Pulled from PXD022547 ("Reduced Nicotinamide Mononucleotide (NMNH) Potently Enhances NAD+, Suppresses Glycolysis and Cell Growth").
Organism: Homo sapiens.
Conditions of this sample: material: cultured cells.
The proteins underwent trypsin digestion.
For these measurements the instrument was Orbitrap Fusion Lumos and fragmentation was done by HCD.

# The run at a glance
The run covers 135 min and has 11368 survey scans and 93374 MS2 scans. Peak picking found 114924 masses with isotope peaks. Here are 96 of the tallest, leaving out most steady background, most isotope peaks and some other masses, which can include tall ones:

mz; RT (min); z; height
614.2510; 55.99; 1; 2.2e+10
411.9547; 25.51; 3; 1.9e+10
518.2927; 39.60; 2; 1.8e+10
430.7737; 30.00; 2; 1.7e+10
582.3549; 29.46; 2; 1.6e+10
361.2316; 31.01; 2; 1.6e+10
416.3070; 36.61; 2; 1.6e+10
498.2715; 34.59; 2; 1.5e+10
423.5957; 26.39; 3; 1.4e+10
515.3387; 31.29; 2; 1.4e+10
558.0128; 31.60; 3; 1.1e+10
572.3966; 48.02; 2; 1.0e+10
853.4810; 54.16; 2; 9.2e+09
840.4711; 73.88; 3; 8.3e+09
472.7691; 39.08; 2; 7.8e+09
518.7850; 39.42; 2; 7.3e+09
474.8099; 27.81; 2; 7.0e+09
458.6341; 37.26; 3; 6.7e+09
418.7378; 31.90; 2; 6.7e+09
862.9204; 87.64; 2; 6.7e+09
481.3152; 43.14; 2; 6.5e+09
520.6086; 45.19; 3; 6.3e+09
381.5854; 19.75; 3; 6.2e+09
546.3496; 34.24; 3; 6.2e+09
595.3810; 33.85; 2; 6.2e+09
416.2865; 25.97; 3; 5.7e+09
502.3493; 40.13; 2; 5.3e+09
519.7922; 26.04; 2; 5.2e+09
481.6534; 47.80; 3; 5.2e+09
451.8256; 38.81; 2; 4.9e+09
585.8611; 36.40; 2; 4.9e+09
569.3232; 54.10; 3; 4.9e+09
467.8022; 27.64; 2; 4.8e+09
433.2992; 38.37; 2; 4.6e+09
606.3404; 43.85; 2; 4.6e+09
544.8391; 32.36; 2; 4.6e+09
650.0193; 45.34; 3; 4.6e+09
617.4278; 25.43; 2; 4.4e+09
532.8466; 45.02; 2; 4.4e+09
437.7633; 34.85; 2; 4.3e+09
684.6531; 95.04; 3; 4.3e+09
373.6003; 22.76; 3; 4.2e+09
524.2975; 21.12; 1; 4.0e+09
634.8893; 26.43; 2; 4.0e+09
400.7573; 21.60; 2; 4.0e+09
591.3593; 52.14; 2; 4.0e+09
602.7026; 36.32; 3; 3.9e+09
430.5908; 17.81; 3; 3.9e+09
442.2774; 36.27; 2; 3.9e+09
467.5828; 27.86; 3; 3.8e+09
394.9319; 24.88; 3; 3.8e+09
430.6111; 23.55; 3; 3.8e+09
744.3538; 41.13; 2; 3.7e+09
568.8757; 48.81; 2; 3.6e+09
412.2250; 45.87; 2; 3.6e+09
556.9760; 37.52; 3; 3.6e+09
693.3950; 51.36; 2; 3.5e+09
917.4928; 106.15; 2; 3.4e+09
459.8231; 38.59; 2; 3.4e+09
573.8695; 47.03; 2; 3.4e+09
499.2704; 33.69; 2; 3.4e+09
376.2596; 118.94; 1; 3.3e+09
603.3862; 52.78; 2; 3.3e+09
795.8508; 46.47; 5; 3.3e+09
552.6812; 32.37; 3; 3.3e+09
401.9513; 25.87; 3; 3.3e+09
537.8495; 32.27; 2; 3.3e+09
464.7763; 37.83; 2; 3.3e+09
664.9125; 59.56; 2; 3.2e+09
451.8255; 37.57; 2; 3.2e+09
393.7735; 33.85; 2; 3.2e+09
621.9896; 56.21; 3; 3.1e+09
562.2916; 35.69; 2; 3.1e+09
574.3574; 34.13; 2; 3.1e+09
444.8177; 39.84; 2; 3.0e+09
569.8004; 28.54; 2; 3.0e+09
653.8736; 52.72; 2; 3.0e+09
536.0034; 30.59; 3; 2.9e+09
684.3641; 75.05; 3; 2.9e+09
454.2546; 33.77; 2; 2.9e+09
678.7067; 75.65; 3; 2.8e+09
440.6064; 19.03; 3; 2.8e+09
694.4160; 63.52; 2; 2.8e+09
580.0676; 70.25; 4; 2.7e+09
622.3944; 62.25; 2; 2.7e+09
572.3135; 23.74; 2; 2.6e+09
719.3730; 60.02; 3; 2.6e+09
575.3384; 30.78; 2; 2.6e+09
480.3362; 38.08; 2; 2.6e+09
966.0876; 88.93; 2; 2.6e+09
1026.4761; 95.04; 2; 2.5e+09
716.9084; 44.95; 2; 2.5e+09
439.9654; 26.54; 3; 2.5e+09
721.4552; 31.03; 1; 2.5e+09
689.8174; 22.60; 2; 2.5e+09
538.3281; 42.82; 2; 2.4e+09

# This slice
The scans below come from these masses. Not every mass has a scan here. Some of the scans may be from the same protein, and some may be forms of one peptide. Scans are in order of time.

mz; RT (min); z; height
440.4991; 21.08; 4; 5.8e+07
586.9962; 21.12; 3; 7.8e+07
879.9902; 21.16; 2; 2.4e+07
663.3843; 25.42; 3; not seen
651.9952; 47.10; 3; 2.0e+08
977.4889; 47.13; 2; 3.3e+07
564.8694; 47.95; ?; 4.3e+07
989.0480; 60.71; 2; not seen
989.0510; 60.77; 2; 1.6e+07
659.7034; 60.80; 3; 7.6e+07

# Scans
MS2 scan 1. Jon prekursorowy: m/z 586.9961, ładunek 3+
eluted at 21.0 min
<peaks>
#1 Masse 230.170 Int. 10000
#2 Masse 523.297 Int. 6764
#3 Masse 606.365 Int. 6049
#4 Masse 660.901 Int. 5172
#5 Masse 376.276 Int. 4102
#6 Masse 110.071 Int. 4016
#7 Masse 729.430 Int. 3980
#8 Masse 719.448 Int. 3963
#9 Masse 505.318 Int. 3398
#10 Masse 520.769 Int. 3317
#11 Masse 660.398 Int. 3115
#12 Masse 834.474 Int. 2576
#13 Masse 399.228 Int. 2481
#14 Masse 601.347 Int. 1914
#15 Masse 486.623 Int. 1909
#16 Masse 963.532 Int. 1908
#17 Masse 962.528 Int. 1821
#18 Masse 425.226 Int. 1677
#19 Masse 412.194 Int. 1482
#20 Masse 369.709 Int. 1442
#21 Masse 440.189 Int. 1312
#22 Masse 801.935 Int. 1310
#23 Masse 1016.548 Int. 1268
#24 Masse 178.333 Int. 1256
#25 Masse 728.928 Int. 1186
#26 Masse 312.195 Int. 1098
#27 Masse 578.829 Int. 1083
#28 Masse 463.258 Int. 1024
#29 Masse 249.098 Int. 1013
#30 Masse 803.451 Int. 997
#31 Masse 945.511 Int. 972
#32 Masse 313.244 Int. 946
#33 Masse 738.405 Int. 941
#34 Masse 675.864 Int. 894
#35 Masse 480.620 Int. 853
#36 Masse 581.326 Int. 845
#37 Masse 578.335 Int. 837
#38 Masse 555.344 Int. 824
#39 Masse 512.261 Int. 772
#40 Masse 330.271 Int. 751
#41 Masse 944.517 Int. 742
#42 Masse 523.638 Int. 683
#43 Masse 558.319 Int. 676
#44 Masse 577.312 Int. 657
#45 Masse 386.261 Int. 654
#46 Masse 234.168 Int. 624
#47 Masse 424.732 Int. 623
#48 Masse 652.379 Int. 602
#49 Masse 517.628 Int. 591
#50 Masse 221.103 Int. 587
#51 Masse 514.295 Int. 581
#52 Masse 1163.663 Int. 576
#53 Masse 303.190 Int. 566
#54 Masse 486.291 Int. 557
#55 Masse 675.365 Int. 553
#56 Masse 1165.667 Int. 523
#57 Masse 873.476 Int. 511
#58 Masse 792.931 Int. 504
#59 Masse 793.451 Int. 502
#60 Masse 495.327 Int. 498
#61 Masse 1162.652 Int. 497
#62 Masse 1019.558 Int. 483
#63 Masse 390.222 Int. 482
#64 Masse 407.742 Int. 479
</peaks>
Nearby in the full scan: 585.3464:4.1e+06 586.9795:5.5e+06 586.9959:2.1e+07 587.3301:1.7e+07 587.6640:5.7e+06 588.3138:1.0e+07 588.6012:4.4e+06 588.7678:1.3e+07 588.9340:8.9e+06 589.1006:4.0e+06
Proposed sequence: SSQHK(tmt)QDLTEK(tmt)
Probability: 99%
Marked peaks: 110.071 imm H | 230.170 tag ion | 376.276 y1 | 390.222 b5-H2O^2+ | 399.228 b5^2+ | 412.194 a4 | 440.189 b4 | 463.258 b6^2+ | 486.291 y8^3+ | 495.327 HK(tmt) internal | 505.318 y2 | 512.261 b7-NH3^2+ | 520.769 b7^2+ | 577.312 b8^2+ | 581.326 prec-NH3^3+ | 601.347 K(tmt)QD internal | 606.365 y3 | 660.398 y7^2+ | 719.448 y4 | 728.928 y8^2+ | 738.405 HK(tmt)QD internal | 834.474 y5 | 944.517 y6-H2O | 945.511 y6-NH3 | 962.528 y6 | 963.532 y6 M+1

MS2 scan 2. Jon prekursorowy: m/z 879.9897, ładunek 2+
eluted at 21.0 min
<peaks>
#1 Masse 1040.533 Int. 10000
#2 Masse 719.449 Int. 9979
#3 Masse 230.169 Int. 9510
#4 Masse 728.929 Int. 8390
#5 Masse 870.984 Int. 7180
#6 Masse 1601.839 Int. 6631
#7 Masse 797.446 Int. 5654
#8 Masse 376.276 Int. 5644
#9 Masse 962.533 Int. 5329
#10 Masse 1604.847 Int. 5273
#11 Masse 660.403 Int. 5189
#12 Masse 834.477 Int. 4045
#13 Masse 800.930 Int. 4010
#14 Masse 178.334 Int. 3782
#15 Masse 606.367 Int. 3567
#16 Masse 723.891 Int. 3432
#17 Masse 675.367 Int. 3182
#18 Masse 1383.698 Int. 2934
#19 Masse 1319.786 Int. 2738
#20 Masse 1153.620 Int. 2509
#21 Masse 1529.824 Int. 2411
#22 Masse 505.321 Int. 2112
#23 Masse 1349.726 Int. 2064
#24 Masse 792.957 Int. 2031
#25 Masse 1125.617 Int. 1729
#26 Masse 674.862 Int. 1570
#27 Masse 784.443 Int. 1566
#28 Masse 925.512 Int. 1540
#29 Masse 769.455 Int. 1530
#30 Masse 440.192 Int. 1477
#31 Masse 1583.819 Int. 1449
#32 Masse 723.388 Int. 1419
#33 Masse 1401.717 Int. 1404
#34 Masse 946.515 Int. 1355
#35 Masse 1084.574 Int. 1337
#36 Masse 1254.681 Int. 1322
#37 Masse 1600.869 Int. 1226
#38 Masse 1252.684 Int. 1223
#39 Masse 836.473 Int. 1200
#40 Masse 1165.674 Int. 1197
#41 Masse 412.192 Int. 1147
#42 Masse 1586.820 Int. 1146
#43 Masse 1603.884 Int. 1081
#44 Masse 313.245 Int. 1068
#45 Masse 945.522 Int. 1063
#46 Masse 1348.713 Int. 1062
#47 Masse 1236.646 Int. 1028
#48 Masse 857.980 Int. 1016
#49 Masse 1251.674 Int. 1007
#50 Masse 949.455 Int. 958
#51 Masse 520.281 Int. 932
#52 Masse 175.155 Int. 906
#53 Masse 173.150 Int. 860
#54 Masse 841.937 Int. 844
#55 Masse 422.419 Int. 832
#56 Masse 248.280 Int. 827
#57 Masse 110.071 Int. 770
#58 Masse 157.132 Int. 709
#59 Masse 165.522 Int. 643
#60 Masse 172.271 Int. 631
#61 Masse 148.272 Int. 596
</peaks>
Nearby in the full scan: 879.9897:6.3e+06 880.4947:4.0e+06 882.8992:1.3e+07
Same neutral mass as scan 1, in a different charge state and at about the same time. The peaks in common include that scan's y1, y2, y3, y4, y5, y6, y7^2+ and y8^2+.
Proposed sequence: SSQHK(tmt)QDLTEK(tmt)
Probability: 99%
Marked peaks: 110.071 imm H | 230.169 tag ion | 376.276 y1 | 412.192 a4 | 440.192 b4 | 505.321 y2 | 606.367 y3 | 660.403 y7^2+ | 719.449 y4 | 728.929 y8^2+ | 769.455 a5 | 784.443 y9-NH3^2+ | 792.957 y9^2+ | 797.446 b5 | 834.477 y5 | 836.473 y10^2+ | 870.984 prec-H2O^2+ | 925.512 b6 | 945.522 y6-NH3 | 962.533 y6 | 1040.533 b7 | 1125.617 a8 | 1153.620 b8 | 1236.646 b9-H2O | 1254.681 b9 | 1319.786 y7 | 1383.698 b10

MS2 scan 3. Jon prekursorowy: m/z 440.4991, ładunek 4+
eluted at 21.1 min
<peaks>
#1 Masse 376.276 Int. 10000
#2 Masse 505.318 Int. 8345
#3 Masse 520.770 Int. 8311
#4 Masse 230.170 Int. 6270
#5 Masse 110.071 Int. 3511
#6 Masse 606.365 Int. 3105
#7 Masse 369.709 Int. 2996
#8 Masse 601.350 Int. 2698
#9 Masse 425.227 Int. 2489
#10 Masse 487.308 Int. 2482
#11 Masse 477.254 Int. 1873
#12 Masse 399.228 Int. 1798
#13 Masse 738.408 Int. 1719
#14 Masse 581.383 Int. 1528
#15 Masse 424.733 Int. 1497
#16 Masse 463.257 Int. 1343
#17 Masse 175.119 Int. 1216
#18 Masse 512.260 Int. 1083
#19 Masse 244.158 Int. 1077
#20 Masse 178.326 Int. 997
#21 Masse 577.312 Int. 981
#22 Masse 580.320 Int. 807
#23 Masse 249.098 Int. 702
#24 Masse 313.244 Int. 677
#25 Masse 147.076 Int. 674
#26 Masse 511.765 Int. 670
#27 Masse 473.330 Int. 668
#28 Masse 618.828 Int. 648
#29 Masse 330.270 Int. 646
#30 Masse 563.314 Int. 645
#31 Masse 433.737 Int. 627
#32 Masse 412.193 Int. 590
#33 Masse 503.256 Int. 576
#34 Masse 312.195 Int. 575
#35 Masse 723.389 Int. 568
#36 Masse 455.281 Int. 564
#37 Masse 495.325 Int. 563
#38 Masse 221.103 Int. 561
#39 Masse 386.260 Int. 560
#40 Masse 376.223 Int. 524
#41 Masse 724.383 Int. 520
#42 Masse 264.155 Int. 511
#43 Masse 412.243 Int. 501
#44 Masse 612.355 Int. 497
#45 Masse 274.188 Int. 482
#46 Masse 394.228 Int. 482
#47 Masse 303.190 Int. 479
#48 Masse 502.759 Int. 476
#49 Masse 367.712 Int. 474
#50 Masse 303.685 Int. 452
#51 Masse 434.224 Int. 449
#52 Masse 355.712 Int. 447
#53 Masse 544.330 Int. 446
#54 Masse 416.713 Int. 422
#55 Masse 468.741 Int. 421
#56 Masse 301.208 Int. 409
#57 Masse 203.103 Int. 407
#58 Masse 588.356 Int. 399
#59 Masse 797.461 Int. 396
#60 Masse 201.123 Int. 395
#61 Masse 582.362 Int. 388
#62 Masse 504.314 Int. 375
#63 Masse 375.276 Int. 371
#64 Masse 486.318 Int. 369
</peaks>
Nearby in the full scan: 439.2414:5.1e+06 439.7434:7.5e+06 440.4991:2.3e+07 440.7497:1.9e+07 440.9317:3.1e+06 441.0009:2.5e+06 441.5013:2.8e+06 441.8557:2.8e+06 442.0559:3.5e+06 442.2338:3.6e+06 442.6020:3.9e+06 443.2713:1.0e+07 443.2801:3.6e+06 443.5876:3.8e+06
Same neutral mass as scan 1, in a different charge state and at about the same time. Recurring here: that scan's b5^2+, b6^2+, b7^2+, b8^2+, y1, y2 and y3.
Proposed sequence: SSQHK(tmt)QDLTEK(tmt)
Probability: 99%
Marked peaks: 110.071 imm H | 147.076 a2 | 230.170 tag ion | 244.158 y2-H2O^2+ | 303.685 y3^2+ | 376.276 y1 | 399.228 b5^2+ | 463.257 b6^2+ | 487.308 y2-H2O | 495.325 HK(tmt) internal | 505.318 y2 | 511.765 b7-H2O^2+ | 512.260 b7-NH3^2+ | 520.770 b7^2+ | 577.312 b8^2+ | 588.356 y3-H2O | 601.350 K(tmt)QD internal | 606.365 y3 | 618.828 b9-H2O^2+ | 738.408 HK(tmt)QD internal

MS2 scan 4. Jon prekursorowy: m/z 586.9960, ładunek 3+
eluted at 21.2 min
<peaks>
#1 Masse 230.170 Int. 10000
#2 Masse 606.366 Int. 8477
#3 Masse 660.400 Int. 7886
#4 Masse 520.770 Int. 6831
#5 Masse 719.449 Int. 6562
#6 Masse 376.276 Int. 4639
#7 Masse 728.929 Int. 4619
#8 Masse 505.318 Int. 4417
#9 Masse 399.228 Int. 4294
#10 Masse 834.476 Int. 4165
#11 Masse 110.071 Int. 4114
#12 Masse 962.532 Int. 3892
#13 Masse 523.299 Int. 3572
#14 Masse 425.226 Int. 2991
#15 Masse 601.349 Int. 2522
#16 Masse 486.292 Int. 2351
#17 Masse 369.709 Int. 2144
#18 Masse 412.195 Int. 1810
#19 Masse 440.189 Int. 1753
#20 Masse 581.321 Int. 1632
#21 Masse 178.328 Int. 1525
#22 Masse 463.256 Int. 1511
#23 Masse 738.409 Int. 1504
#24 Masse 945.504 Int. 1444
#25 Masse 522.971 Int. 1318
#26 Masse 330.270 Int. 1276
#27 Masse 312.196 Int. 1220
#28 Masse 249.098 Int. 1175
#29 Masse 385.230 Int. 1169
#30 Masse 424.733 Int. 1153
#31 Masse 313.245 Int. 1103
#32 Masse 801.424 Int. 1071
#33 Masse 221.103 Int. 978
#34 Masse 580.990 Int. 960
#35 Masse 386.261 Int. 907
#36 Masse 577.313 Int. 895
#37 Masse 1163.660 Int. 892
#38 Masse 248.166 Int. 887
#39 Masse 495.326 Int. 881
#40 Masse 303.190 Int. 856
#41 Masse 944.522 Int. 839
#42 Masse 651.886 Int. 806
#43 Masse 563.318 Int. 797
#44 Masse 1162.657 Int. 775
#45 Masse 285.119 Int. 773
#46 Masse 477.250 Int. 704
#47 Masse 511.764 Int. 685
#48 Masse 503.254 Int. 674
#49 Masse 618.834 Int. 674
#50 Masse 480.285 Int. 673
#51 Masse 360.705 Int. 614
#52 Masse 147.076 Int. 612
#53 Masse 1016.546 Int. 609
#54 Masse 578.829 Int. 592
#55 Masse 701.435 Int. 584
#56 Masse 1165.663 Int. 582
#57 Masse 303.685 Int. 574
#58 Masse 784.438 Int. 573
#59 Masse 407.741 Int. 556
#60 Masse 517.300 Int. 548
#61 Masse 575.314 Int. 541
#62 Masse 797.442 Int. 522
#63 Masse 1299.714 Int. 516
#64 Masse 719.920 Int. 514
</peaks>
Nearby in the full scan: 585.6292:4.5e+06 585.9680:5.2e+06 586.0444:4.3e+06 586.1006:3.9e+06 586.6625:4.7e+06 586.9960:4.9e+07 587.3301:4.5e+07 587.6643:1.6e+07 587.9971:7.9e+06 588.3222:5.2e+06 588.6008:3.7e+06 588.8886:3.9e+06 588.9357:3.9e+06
Same precursor as scan 1 and at about the same time. Shared peaks include scan 1's y2, y3, y4, y5, y6, y7^2+, y8^2+ and y8^3+.
Proposed sequence: SSQHK(tmt)QDLTEK(tmt)
Probability: 99%
Marked peaks: 110.071 imm H | 147.076 a2 | 230.170 tag ion | 285.119 b3-H2O | 303.685 y3^2+ | 376.276 y1 | 399.228 b5^2+ | 412.195 a4 | 440.189 b4 | 463.256 b6^2+ | 486.292 y8^3+ | 495.326 HK(tmt) internal | 505.318 y2 | 511.764 b7-H2O^2+ | 520.770 b7^2+ | 577.313 b8^2+ | 580.990 prec-H2O^3+ | 581.321 prec-NH3^3+ | 601.349 K(tmt)QD internal | 606.366 y3 | 618.834 b9-H2O^2+ | 651.886 y7-NH3^2+ | 660.400 y7^2+ | 701.435 y4-H2O | 719.449 y4 | 719.920 y8-H2O^2+ | 728.929 y8^2+ | 738.409 HK(tmt)QD internal | 797.442 b5 | 834.476 y5 | 944.522 y6-H2O | 945.504 y6-NH3 | 962.532 y6

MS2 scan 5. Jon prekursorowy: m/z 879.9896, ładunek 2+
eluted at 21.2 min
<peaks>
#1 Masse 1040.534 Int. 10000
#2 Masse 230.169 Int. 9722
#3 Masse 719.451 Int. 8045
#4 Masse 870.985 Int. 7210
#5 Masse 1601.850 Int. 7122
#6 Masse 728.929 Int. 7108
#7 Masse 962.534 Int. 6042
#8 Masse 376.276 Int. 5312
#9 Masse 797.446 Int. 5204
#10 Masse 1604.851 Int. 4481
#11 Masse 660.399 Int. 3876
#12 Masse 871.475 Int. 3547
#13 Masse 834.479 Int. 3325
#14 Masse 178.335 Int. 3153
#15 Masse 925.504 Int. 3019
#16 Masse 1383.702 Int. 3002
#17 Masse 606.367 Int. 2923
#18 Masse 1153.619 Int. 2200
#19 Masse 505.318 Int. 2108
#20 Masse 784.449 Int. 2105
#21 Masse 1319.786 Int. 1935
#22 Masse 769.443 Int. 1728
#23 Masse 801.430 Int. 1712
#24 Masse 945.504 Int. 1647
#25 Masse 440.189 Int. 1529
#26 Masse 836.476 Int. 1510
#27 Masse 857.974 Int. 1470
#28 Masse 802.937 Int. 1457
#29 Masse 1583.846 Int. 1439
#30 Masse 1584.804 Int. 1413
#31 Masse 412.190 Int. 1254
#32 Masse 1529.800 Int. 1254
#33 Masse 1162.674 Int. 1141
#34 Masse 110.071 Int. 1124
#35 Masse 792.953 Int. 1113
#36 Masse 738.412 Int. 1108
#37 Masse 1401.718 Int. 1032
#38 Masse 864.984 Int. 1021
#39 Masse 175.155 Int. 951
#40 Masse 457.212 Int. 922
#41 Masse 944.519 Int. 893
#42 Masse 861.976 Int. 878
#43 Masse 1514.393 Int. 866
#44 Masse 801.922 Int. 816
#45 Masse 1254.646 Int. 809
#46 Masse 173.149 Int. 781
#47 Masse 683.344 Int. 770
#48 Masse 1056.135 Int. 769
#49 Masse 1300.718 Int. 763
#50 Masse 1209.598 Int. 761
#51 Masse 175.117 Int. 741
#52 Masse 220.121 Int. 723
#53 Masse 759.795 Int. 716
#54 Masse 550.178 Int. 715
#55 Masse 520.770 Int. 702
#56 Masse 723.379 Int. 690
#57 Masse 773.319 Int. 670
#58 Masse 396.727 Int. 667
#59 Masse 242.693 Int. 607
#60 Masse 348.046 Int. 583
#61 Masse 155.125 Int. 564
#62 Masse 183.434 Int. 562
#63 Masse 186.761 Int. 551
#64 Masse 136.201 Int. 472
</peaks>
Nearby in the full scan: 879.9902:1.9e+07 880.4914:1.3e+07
Same precursor as scan 2 and at about the same time. The peaks in common include scan 2's y4, y5, y6, y7, y7^2+, y8^2+, y9^2+ and y10^2+.
Proposed sequence: SSQHK(tmt)QDLTEK(tmt)
Probability: 99%
Marked peaks: 110.071 imm H | 230.169 tag ion | 376.276 y1 | 412.190 a4 | 440.189 b4 | 505.318 y2 | 520.770 b7^2+ | 606.367 y3 | 660.399 y7^2+ | 683.344 b10-H2O^2+ | 719.451 y4 | 728.929 y8^2+ | 738.412 HK(tmt)QD internal | 784.449 y9-NH3^2+ | 792.953 y9^2+ | 797.446 b5 | 834.479 y5 | 836.476 y10^2+ | 870.985 prec-H2O^2+ | 871.475 prec-NH3^2+ | 925.504 b6 | 944.519 y6-H2O | 945.504 y6-NH3 | 962.534 y6 | 1040.534 b7 | 1153.619 b8 | 1319.786 y7 | 1383.702 b10

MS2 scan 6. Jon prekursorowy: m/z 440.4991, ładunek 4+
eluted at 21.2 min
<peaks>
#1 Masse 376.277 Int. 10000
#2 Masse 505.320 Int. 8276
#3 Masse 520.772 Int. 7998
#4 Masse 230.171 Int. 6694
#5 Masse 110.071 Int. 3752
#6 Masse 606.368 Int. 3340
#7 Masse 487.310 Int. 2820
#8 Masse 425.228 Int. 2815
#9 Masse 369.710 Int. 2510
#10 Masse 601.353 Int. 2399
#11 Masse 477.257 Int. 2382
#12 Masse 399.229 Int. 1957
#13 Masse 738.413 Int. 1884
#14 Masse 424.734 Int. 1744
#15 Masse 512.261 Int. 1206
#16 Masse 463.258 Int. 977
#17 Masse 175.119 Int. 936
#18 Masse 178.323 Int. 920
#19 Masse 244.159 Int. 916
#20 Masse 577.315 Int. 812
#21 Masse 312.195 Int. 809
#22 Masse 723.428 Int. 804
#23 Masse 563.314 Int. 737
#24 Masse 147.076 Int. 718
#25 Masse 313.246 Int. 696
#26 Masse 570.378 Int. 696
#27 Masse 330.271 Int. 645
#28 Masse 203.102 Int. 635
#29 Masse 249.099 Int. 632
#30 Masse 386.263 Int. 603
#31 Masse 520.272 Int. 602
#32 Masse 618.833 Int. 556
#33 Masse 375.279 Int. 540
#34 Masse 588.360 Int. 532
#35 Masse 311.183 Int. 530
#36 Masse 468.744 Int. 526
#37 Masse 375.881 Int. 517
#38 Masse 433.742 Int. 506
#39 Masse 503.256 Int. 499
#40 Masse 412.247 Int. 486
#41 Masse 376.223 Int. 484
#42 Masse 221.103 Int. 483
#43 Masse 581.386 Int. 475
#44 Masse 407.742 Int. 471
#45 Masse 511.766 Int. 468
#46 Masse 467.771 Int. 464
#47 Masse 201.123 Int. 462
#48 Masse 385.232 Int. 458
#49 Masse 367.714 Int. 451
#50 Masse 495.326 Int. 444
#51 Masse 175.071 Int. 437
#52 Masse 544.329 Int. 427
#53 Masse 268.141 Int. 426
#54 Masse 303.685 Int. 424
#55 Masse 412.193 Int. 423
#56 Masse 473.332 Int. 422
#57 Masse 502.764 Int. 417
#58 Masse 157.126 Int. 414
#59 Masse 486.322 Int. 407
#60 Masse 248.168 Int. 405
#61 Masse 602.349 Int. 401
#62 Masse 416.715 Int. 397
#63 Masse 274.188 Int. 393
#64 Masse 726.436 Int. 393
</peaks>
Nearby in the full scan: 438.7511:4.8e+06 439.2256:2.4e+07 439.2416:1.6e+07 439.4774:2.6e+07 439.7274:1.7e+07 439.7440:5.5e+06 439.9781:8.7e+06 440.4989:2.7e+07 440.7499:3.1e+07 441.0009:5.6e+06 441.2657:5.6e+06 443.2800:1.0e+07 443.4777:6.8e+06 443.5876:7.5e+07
The same precursor as scan 3 and at about the same time. Shared peaks include that scan's b5^2+, b6^2+, b7^2+, b8^2+, y1, y2, y3 and y3^2+.
Proposed sequence: SSQHK(tmt)QDLTEK(tmt)
Probability: 99%
Marked peaks: 110.071 imm H | 147.076 a2 | 175.071 b2 | 230.171 tag ion | 244.159 y2-H2O^2+ | 303.685 y3^2+ | 376.277 y1 | 399.229 b5^2+ | 463.258 b6^2+ | 487.310 y2-H2O | 495.326 HK(tmt) internal | 505.320 y2 | 511.766 b7-H2O^2+ | 512.261 b7-NH3^2+ | 520.772 b7^2+ | 577.315 b8^2+ | 588.360 y3-H2O | 601.353 K(tmt)QD internal | 606.368 y3 | 618.833 b9-H2O^2+ | 738.413 HK(tmt)QD internal

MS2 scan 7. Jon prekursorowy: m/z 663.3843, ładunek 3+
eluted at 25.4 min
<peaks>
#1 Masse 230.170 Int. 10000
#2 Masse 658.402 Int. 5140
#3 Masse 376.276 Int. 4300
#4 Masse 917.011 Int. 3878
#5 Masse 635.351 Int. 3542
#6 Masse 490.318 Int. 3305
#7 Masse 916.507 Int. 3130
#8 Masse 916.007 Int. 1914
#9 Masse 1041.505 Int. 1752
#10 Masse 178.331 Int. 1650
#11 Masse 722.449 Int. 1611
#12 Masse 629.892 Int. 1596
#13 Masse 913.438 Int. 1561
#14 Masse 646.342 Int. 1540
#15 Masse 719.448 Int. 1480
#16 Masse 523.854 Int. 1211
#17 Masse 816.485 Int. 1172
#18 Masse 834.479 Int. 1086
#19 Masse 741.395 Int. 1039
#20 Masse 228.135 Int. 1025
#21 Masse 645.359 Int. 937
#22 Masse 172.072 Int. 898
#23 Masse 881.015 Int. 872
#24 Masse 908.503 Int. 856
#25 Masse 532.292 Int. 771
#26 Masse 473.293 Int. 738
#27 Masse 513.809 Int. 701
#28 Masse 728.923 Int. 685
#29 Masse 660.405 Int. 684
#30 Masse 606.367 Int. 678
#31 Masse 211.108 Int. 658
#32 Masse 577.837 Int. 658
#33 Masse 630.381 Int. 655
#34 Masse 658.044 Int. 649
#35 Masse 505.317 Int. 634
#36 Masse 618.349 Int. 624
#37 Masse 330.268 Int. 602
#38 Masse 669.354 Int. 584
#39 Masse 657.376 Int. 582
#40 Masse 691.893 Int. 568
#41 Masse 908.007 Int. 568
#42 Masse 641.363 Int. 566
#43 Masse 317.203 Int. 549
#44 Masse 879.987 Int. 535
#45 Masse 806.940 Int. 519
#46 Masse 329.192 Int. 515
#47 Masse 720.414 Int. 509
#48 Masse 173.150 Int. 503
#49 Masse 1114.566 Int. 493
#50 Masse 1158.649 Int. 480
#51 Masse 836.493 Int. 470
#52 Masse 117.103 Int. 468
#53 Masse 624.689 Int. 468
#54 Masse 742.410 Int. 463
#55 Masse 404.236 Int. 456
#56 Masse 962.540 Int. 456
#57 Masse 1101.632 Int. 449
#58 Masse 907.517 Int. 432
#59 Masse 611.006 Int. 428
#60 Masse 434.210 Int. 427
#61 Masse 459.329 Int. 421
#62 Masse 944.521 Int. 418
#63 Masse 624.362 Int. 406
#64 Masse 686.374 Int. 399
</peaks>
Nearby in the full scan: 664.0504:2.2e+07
Against scan 3, the neutral mass is about 229.16 Da heavier. Recurring here: that scan's y1, y2 and y3. Moved by the same mass, divided by the ion's charge: scan 3's b5^2+ to 513.809, b6^2+ to 577.837, b7^2+ to 635.351, b8^2+ to 691.893.
Proposed sequence: (tmt)-SSQHK(tmt)QDLTEK(tmt)
Probability: 99%
Marked peaks: 230.170 tag ion | 317.203 b1 | 376.276 y1 | 404.236 b2 | 505.317 y2 | 513.809 b5^2+ | 532.292 b3 | 577.837 b6^2+ | 606.367 y3 | 635.351 b7^2+ | 657.376 prec-H2O^3+ | 660.405 y7^2+ | 669.354 b4 | 691.893 b8^2+ | 719.448 y4 | 720.414 y8-NH3^2+ | 728.923 y8^2+ | 742.410 b9^2+ | 806.940 b10^2+ | 834.479 y5 | 944.521 y6-H2O | 962.540 y6

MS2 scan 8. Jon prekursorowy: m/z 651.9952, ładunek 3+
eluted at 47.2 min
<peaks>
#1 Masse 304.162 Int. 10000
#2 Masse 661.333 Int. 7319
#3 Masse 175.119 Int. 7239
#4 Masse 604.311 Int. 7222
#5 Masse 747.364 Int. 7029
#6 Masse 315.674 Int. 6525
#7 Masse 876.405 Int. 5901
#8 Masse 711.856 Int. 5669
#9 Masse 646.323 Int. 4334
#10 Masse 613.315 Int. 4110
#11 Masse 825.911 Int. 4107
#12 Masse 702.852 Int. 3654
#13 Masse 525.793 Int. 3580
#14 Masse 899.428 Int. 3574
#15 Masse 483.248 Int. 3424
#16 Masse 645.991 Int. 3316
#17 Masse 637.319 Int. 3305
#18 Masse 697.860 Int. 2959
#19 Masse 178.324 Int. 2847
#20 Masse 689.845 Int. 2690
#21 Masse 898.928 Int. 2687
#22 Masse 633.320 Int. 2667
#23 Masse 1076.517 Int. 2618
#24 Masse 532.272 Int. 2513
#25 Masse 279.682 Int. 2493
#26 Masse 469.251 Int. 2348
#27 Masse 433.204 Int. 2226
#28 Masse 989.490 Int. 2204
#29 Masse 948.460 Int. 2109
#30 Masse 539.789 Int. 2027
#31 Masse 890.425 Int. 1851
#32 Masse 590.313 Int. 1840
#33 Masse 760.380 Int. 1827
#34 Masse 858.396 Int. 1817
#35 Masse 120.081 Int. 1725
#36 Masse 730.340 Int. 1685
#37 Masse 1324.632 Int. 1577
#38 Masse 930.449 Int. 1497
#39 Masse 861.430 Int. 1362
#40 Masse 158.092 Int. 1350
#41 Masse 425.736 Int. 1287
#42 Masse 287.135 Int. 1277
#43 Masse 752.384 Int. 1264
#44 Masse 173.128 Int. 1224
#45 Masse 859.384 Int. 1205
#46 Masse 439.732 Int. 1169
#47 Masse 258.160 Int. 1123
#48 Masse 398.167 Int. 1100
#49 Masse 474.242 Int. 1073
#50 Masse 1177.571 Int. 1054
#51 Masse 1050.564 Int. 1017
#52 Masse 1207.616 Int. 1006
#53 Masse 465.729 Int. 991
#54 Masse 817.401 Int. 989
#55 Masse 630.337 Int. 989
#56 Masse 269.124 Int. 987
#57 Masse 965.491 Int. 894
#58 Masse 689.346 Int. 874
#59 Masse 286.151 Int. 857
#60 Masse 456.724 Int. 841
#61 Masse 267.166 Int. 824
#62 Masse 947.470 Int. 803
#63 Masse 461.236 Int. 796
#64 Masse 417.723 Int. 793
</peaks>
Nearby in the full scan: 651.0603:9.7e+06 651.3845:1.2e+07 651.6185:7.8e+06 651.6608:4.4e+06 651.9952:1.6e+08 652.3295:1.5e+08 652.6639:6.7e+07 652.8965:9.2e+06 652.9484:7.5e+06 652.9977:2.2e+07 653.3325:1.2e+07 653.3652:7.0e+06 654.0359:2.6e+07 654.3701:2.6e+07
Proposed sequence: (tmt)-ERDFTSLENTVEER
Probability: 99%
Marked peaks: 120.081 imm F | 158.092 y1-NH3 | 175.119 y1 | 258.160 b2^2+ | 286.151 y2-H2O | 287.135 y2-NH3 | 304.162 y2 | 315.674 b3^2+ | 433.204 y3 | 439.732 b5^2+ | 474.242 b6-H2O^2+ | 483.248 b6^2+ | 532.272 y4 | 539.789 b7^2+ | 604.311 b8^2+ | 613.315 b3-NH3 | 630.337 b3 | 633.320 y5 | 645.991 prec-H2O^3+ | 646.323 prec-NH3^3+ | 661.333 b9^2+ | 702.852 b10-H2O^2+ | 711.856 b10^2+ | 730.340 y6-NH3 | 747.364 y6 | 752.384 b11-H2O^2+ | 760.380 b4-NH3 | 817.401 b12-NH3^2+ | 825.911 b12^2+ | 858.396 y7-H2O | 859.384 y7-NH3 | 861.430 b5-NH3 | 876.405 y7 | 890.425 b13^2+ | 947.470 b6-H2O | 948.460 b6-NH3 | 965.491 b6 | 989.490 y8 | 1076.517 y9 | 1177.571 y10 | 1207.616 b8 | 1324.632 y11

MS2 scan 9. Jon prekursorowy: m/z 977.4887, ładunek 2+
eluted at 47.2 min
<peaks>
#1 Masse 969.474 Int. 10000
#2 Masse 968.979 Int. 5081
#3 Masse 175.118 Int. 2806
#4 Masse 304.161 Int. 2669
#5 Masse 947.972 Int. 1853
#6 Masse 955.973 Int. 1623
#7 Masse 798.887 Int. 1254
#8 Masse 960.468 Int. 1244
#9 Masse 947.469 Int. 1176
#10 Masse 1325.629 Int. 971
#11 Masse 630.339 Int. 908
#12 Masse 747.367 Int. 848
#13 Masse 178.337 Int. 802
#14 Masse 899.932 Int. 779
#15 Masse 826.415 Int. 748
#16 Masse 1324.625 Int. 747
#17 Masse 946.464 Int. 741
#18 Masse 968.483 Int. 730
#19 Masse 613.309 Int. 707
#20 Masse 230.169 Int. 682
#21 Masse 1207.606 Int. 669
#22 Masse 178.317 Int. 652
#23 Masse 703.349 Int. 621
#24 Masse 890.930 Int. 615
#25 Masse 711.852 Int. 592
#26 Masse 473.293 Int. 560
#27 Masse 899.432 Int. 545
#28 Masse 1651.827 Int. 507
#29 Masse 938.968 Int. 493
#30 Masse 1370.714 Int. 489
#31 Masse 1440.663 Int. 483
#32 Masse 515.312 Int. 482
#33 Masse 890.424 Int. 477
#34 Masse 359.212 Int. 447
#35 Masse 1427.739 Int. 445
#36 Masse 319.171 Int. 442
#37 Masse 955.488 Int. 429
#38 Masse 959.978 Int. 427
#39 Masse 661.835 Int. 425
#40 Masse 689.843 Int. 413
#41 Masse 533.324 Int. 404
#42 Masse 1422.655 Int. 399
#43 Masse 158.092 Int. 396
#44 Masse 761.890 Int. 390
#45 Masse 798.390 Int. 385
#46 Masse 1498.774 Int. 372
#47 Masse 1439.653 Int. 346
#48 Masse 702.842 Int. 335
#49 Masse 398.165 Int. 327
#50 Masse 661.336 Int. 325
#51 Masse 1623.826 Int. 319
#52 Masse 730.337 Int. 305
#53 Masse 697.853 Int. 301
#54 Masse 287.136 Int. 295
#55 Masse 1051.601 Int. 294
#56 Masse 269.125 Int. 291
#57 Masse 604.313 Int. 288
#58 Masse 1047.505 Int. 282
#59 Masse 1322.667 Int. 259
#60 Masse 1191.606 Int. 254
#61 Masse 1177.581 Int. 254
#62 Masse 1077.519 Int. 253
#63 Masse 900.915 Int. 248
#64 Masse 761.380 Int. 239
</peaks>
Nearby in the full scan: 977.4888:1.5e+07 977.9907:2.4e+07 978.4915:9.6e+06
The same neutral mass as scan 8, at another charge and at about the same time. Recurring here: scan 8's b9^2+, b10^2+, b13^2+, y1, y2, y6, y10 and y11.
Proposed sequence: (tmt)-ERDFTSLENTVEER
Probability: 99%
Marked peaks: 158.092 y1-NH3 | 175.118 y1 | 230.169 tag ion | 287.136 y2-NH3 | 304.161 y2 | 359.212 b1 | 515.312 b2 | 604.313 b8^2+ | 613.309 b3-NH3 | 630.339 b3 | 661.336 b9^2+ | 661.835 b9^2+ M+1 | 702.842 b10-H2O^2+ | 703.349 b10-NH3^2+ | 711.852 b10^2+ | 730.337 y6-NH3 | 747.367 y6 | 761.380 b11^2+ | 798.390 y13^2+ | 890.424 b13^2+ | 890.930 b13^2+ M+1 | 947.469 b6-H2O | 968.483 prec-H2O^2+ | 968.979 prec-NH3^2+ | 969.474 prec-NH3^2+ M+1 | 1177.581 y10 | 1207.606 b8 | 1324.625 y11 | 1325.629 y11 M+1 | 1422.655 y12-NH3 | 1439.653 y12 | 1440.663 y12 M+1

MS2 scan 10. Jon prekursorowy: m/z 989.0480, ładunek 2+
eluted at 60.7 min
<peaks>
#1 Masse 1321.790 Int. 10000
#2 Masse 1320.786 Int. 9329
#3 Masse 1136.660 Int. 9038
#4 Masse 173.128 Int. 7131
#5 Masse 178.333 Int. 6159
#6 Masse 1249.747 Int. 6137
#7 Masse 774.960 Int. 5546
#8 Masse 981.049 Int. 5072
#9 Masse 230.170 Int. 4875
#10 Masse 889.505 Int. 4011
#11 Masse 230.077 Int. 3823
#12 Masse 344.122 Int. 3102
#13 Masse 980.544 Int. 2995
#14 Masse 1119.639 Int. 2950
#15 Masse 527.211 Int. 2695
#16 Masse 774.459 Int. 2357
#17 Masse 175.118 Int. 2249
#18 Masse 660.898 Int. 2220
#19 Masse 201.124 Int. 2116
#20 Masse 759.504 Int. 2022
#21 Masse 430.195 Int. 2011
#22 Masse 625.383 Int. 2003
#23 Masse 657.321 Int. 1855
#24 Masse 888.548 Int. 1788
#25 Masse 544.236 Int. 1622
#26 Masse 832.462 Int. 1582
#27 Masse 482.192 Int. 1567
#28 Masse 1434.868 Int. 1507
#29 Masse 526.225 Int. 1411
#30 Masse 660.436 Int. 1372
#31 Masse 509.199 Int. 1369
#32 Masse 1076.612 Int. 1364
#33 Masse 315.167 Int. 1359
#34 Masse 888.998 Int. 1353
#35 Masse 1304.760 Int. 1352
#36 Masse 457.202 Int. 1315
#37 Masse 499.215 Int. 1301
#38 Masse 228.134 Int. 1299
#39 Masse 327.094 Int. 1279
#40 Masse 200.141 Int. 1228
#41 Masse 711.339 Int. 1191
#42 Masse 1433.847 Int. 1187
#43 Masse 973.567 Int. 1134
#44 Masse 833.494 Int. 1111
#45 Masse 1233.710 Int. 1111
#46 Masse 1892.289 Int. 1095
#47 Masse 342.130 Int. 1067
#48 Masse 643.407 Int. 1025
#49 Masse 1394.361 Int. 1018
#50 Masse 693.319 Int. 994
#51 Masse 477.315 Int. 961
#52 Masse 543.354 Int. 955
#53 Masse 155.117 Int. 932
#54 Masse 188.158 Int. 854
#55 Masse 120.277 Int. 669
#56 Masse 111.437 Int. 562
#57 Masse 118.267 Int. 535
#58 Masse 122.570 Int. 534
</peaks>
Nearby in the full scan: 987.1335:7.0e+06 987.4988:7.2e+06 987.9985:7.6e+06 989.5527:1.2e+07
Proposed sequence: SINDNIAIFTEVQK(tmt)R
Probability: 99%
Marked peaks: 173.128 a2 | 175.118 y1 | 200.141 IN-CO internal | 201.124 b2 | 228.134 IN internal | 230.077 ND internal | 230.170 tag ion | 315.167 b3 | 344.122 NDN internal | 430.195 b4 | 457.202 INDN internal | 526.225 b5-H2O | 527.211 b5-NH3 | 544.236 b5 | 625.383 y8^2+ | 643.407 y3-NH3 | 657.321 b6 | 660.436 y3 | 660.898 y9^2+ | 711.339 b7-NH3 | 759.504 y4 | 774.459 y11^2+ | 888.548 y5 | 888.998 y13^2+ | 980.544 prec-NH3^2+ | 981.049 prec-NH3^2+ M+1 | 1119.639 y7-NH3 | 1136.660 y7 | 1249.747 y8 | 1320.786 y9 | 1321.790 y9 M+1

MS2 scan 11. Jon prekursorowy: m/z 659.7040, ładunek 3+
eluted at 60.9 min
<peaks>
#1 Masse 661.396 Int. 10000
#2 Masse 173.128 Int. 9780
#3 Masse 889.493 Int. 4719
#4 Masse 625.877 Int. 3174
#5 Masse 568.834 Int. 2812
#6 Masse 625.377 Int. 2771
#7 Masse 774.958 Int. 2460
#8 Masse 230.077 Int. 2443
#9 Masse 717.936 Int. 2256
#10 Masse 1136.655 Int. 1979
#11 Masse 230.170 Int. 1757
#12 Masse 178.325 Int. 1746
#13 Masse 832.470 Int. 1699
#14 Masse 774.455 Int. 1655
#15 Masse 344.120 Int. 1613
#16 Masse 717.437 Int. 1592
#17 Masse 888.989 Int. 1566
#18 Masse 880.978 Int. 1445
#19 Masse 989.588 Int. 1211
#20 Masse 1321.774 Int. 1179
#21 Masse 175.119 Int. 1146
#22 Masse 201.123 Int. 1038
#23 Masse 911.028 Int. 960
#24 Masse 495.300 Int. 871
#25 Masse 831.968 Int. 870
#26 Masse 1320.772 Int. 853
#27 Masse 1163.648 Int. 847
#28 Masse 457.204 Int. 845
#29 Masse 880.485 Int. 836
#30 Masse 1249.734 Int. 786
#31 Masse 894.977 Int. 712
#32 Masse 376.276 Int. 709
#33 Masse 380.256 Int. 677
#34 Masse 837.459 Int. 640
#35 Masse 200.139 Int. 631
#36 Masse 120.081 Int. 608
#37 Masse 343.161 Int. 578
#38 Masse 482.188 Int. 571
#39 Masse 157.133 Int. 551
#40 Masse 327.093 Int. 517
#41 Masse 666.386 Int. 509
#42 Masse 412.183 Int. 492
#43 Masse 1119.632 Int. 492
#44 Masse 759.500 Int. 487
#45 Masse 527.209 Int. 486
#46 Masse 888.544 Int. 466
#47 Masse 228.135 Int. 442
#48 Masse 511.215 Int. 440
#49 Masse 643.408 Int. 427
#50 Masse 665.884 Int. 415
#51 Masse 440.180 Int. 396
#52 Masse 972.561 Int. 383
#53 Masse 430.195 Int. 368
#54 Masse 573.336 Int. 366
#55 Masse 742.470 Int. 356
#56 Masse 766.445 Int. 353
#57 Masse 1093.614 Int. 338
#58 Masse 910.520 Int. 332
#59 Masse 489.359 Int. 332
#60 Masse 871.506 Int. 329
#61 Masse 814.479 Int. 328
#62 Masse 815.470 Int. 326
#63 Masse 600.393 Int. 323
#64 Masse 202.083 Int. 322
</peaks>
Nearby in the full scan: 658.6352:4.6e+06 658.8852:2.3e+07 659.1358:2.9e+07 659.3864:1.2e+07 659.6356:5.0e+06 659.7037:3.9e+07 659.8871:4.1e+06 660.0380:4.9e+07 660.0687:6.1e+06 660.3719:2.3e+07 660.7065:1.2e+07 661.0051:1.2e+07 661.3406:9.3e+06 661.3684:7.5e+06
The same neutral mass as scan 10, in a different charge state and at about the same time. The peaks in common include scan 10's y4, y5, y7, y8, y8^2+, y9, y11^2+ and y13^2+.
Proposed sequence: SINDNIAIFTEVQK(tmt)R
Probability: 99%
Marked peaks: 120.081 imm F | 173.128 a2 | 175.119 y1 | 200.139 IN-CO internal | 201.123 b2 | 202.083 ND-CO internal | 228.135 IN internal | 230.077 ND internal | 230.170 tag ion | 343.161 IND internal | 344.120 NDN internal | 380.256 y4^2+ | 412.183 b4-H2O | 430.195 b4 | 457.204 INDN internal | 495.300 y6^2+ | 527.209 b5-NH3 | 568.834 y7^2+ | 625.377 y8^2+ | 625.877 y8^2+ M+1 | 643.408 y3-NH3 | 717.437 y10^2+ | 717.936 y10^2+ M+1 | 742.470 y4-NH3 | 759.500 y4 | 774.455 y11^2+ | 774.958 y11^2+ M+1 | 831.968 y12^2+ | 832.470 y12^2+ M+1 | 871.506 y5-NH3 | 880.485 y13-NH3^2+ | 888.544 y5 | 888.989 y13^2+ | 972.561 y6-NH3 | 989.588 y6 | 1119.632 y7-NH3 | 1136.655 y7 | 1249.734 y8 | 1320.772 y9 | 1321.774 y9 M+1

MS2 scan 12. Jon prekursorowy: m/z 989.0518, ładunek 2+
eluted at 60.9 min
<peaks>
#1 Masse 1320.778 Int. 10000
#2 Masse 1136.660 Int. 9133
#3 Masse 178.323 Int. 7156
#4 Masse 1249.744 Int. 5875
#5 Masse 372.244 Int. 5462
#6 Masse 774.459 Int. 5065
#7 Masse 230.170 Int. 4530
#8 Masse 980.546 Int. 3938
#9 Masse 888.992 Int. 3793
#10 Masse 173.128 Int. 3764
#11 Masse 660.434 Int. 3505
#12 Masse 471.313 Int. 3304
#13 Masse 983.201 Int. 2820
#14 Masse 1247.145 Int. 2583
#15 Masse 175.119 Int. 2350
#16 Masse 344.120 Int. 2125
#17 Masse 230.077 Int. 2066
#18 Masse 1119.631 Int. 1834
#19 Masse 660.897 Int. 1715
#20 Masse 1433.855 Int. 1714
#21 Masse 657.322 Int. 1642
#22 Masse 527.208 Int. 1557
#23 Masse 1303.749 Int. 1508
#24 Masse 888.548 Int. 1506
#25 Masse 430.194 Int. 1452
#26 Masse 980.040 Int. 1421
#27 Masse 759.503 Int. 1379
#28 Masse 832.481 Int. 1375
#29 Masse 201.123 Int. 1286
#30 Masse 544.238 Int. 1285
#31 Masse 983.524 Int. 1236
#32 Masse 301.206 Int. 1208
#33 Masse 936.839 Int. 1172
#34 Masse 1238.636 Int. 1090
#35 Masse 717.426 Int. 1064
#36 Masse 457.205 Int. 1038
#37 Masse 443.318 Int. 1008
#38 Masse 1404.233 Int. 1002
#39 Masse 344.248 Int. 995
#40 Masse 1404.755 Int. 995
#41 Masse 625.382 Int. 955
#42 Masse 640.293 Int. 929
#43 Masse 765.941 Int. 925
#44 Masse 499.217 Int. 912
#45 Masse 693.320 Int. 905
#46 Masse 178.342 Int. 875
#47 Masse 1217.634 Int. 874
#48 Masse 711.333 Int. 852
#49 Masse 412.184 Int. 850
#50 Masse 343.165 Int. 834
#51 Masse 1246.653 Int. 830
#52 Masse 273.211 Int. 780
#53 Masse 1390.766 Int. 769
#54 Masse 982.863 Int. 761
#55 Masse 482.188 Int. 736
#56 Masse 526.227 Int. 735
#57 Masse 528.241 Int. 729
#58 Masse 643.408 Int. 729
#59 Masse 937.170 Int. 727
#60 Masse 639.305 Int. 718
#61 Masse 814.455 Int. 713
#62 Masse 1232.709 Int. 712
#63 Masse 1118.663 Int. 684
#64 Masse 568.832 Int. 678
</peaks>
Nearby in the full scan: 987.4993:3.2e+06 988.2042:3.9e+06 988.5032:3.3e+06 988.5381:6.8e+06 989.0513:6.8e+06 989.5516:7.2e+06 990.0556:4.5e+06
The same neutral mass as scan 11, in a different charge state and at about the same time. Shared peaks include scan 11's y7, y7^2+, y8, y8^2+, y9, y10^2+, y11^2+ and y13^2+.
Proposed sequence: SINDNIAIFTEVQK(tmt)R
Probability: 99%
Marked peaks: 173.128 a2 | 175.119 y1 | 201.123 b2 | 230.077 ND internal | 230.170 tag ion | 344.120 NDN internal | 412.184 b4-H2O | 430.194 b4 | 457.205 INDN internal | 526.227 b5-H2O | 527.208 b5-NH3 | 544.238 b5 | 568.832 y7^2+ | 625.382 y8^2+ | 639.305 b6-H2O | 640.293 b6-NH3 | 643.408 y3-NH3 | 657.322 b6 | 660.434 y3 | 660.897 y9^2+ | 711.333 b7-NH3 | 717.426 y10^2+ | 759.503 y4 | 765.941 y11-NH3^2+ | 774.459 y11^2+ | 888.548 y5 | 888.992 y13^2+ | 980.040 prec-H2O^2+ | 980.546 prec-NH3^2+ | 1118.663 y7-H2O | 1119.631 y7-NH3 | 1136.660 y7 | 1232.709 y8-NH3 | 1249.744 y8 | 1303.749 y9-NH3 | 1320.778 y9 | 1433.855 y10

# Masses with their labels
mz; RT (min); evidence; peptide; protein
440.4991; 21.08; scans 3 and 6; SSQHK(tmt)QDLTEK(tmt); CKAP4
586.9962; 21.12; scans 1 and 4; SSQHK(tmt)QDLTEK(tmt); CKAP4
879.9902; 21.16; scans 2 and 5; SSQHK(tmt)QDLTEK(tmt); CKAP4
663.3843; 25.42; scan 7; (tmt)-SSQHK(tmt)QDLTEK(tmt); CKAP4
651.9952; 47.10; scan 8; (tmt)-ERDFTSLENTVEER; CKAP4
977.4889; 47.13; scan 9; (tmt)-ERDFTSLENTVEER; CKAP4
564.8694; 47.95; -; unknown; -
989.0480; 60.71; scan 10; SINDNIAIFTEVQK(tmt)R; CKAP4
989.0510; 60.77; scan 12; SINDNIAIFTEVQK(tmt)R; CKAP4
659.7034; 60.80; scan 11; SINDNIAIFTEVQK(tmt)R; CKAP4

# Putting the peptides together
- Scans 1, 2, 3, 4, 5, 6, 7, 8, 9, 10, 11 and 12: 3 peptides of Cytoskeleton-associated protein 4 (CKAP4, Q07065). These scans cover residues 178-188, 227-240 and 247-261 of its 602 residues.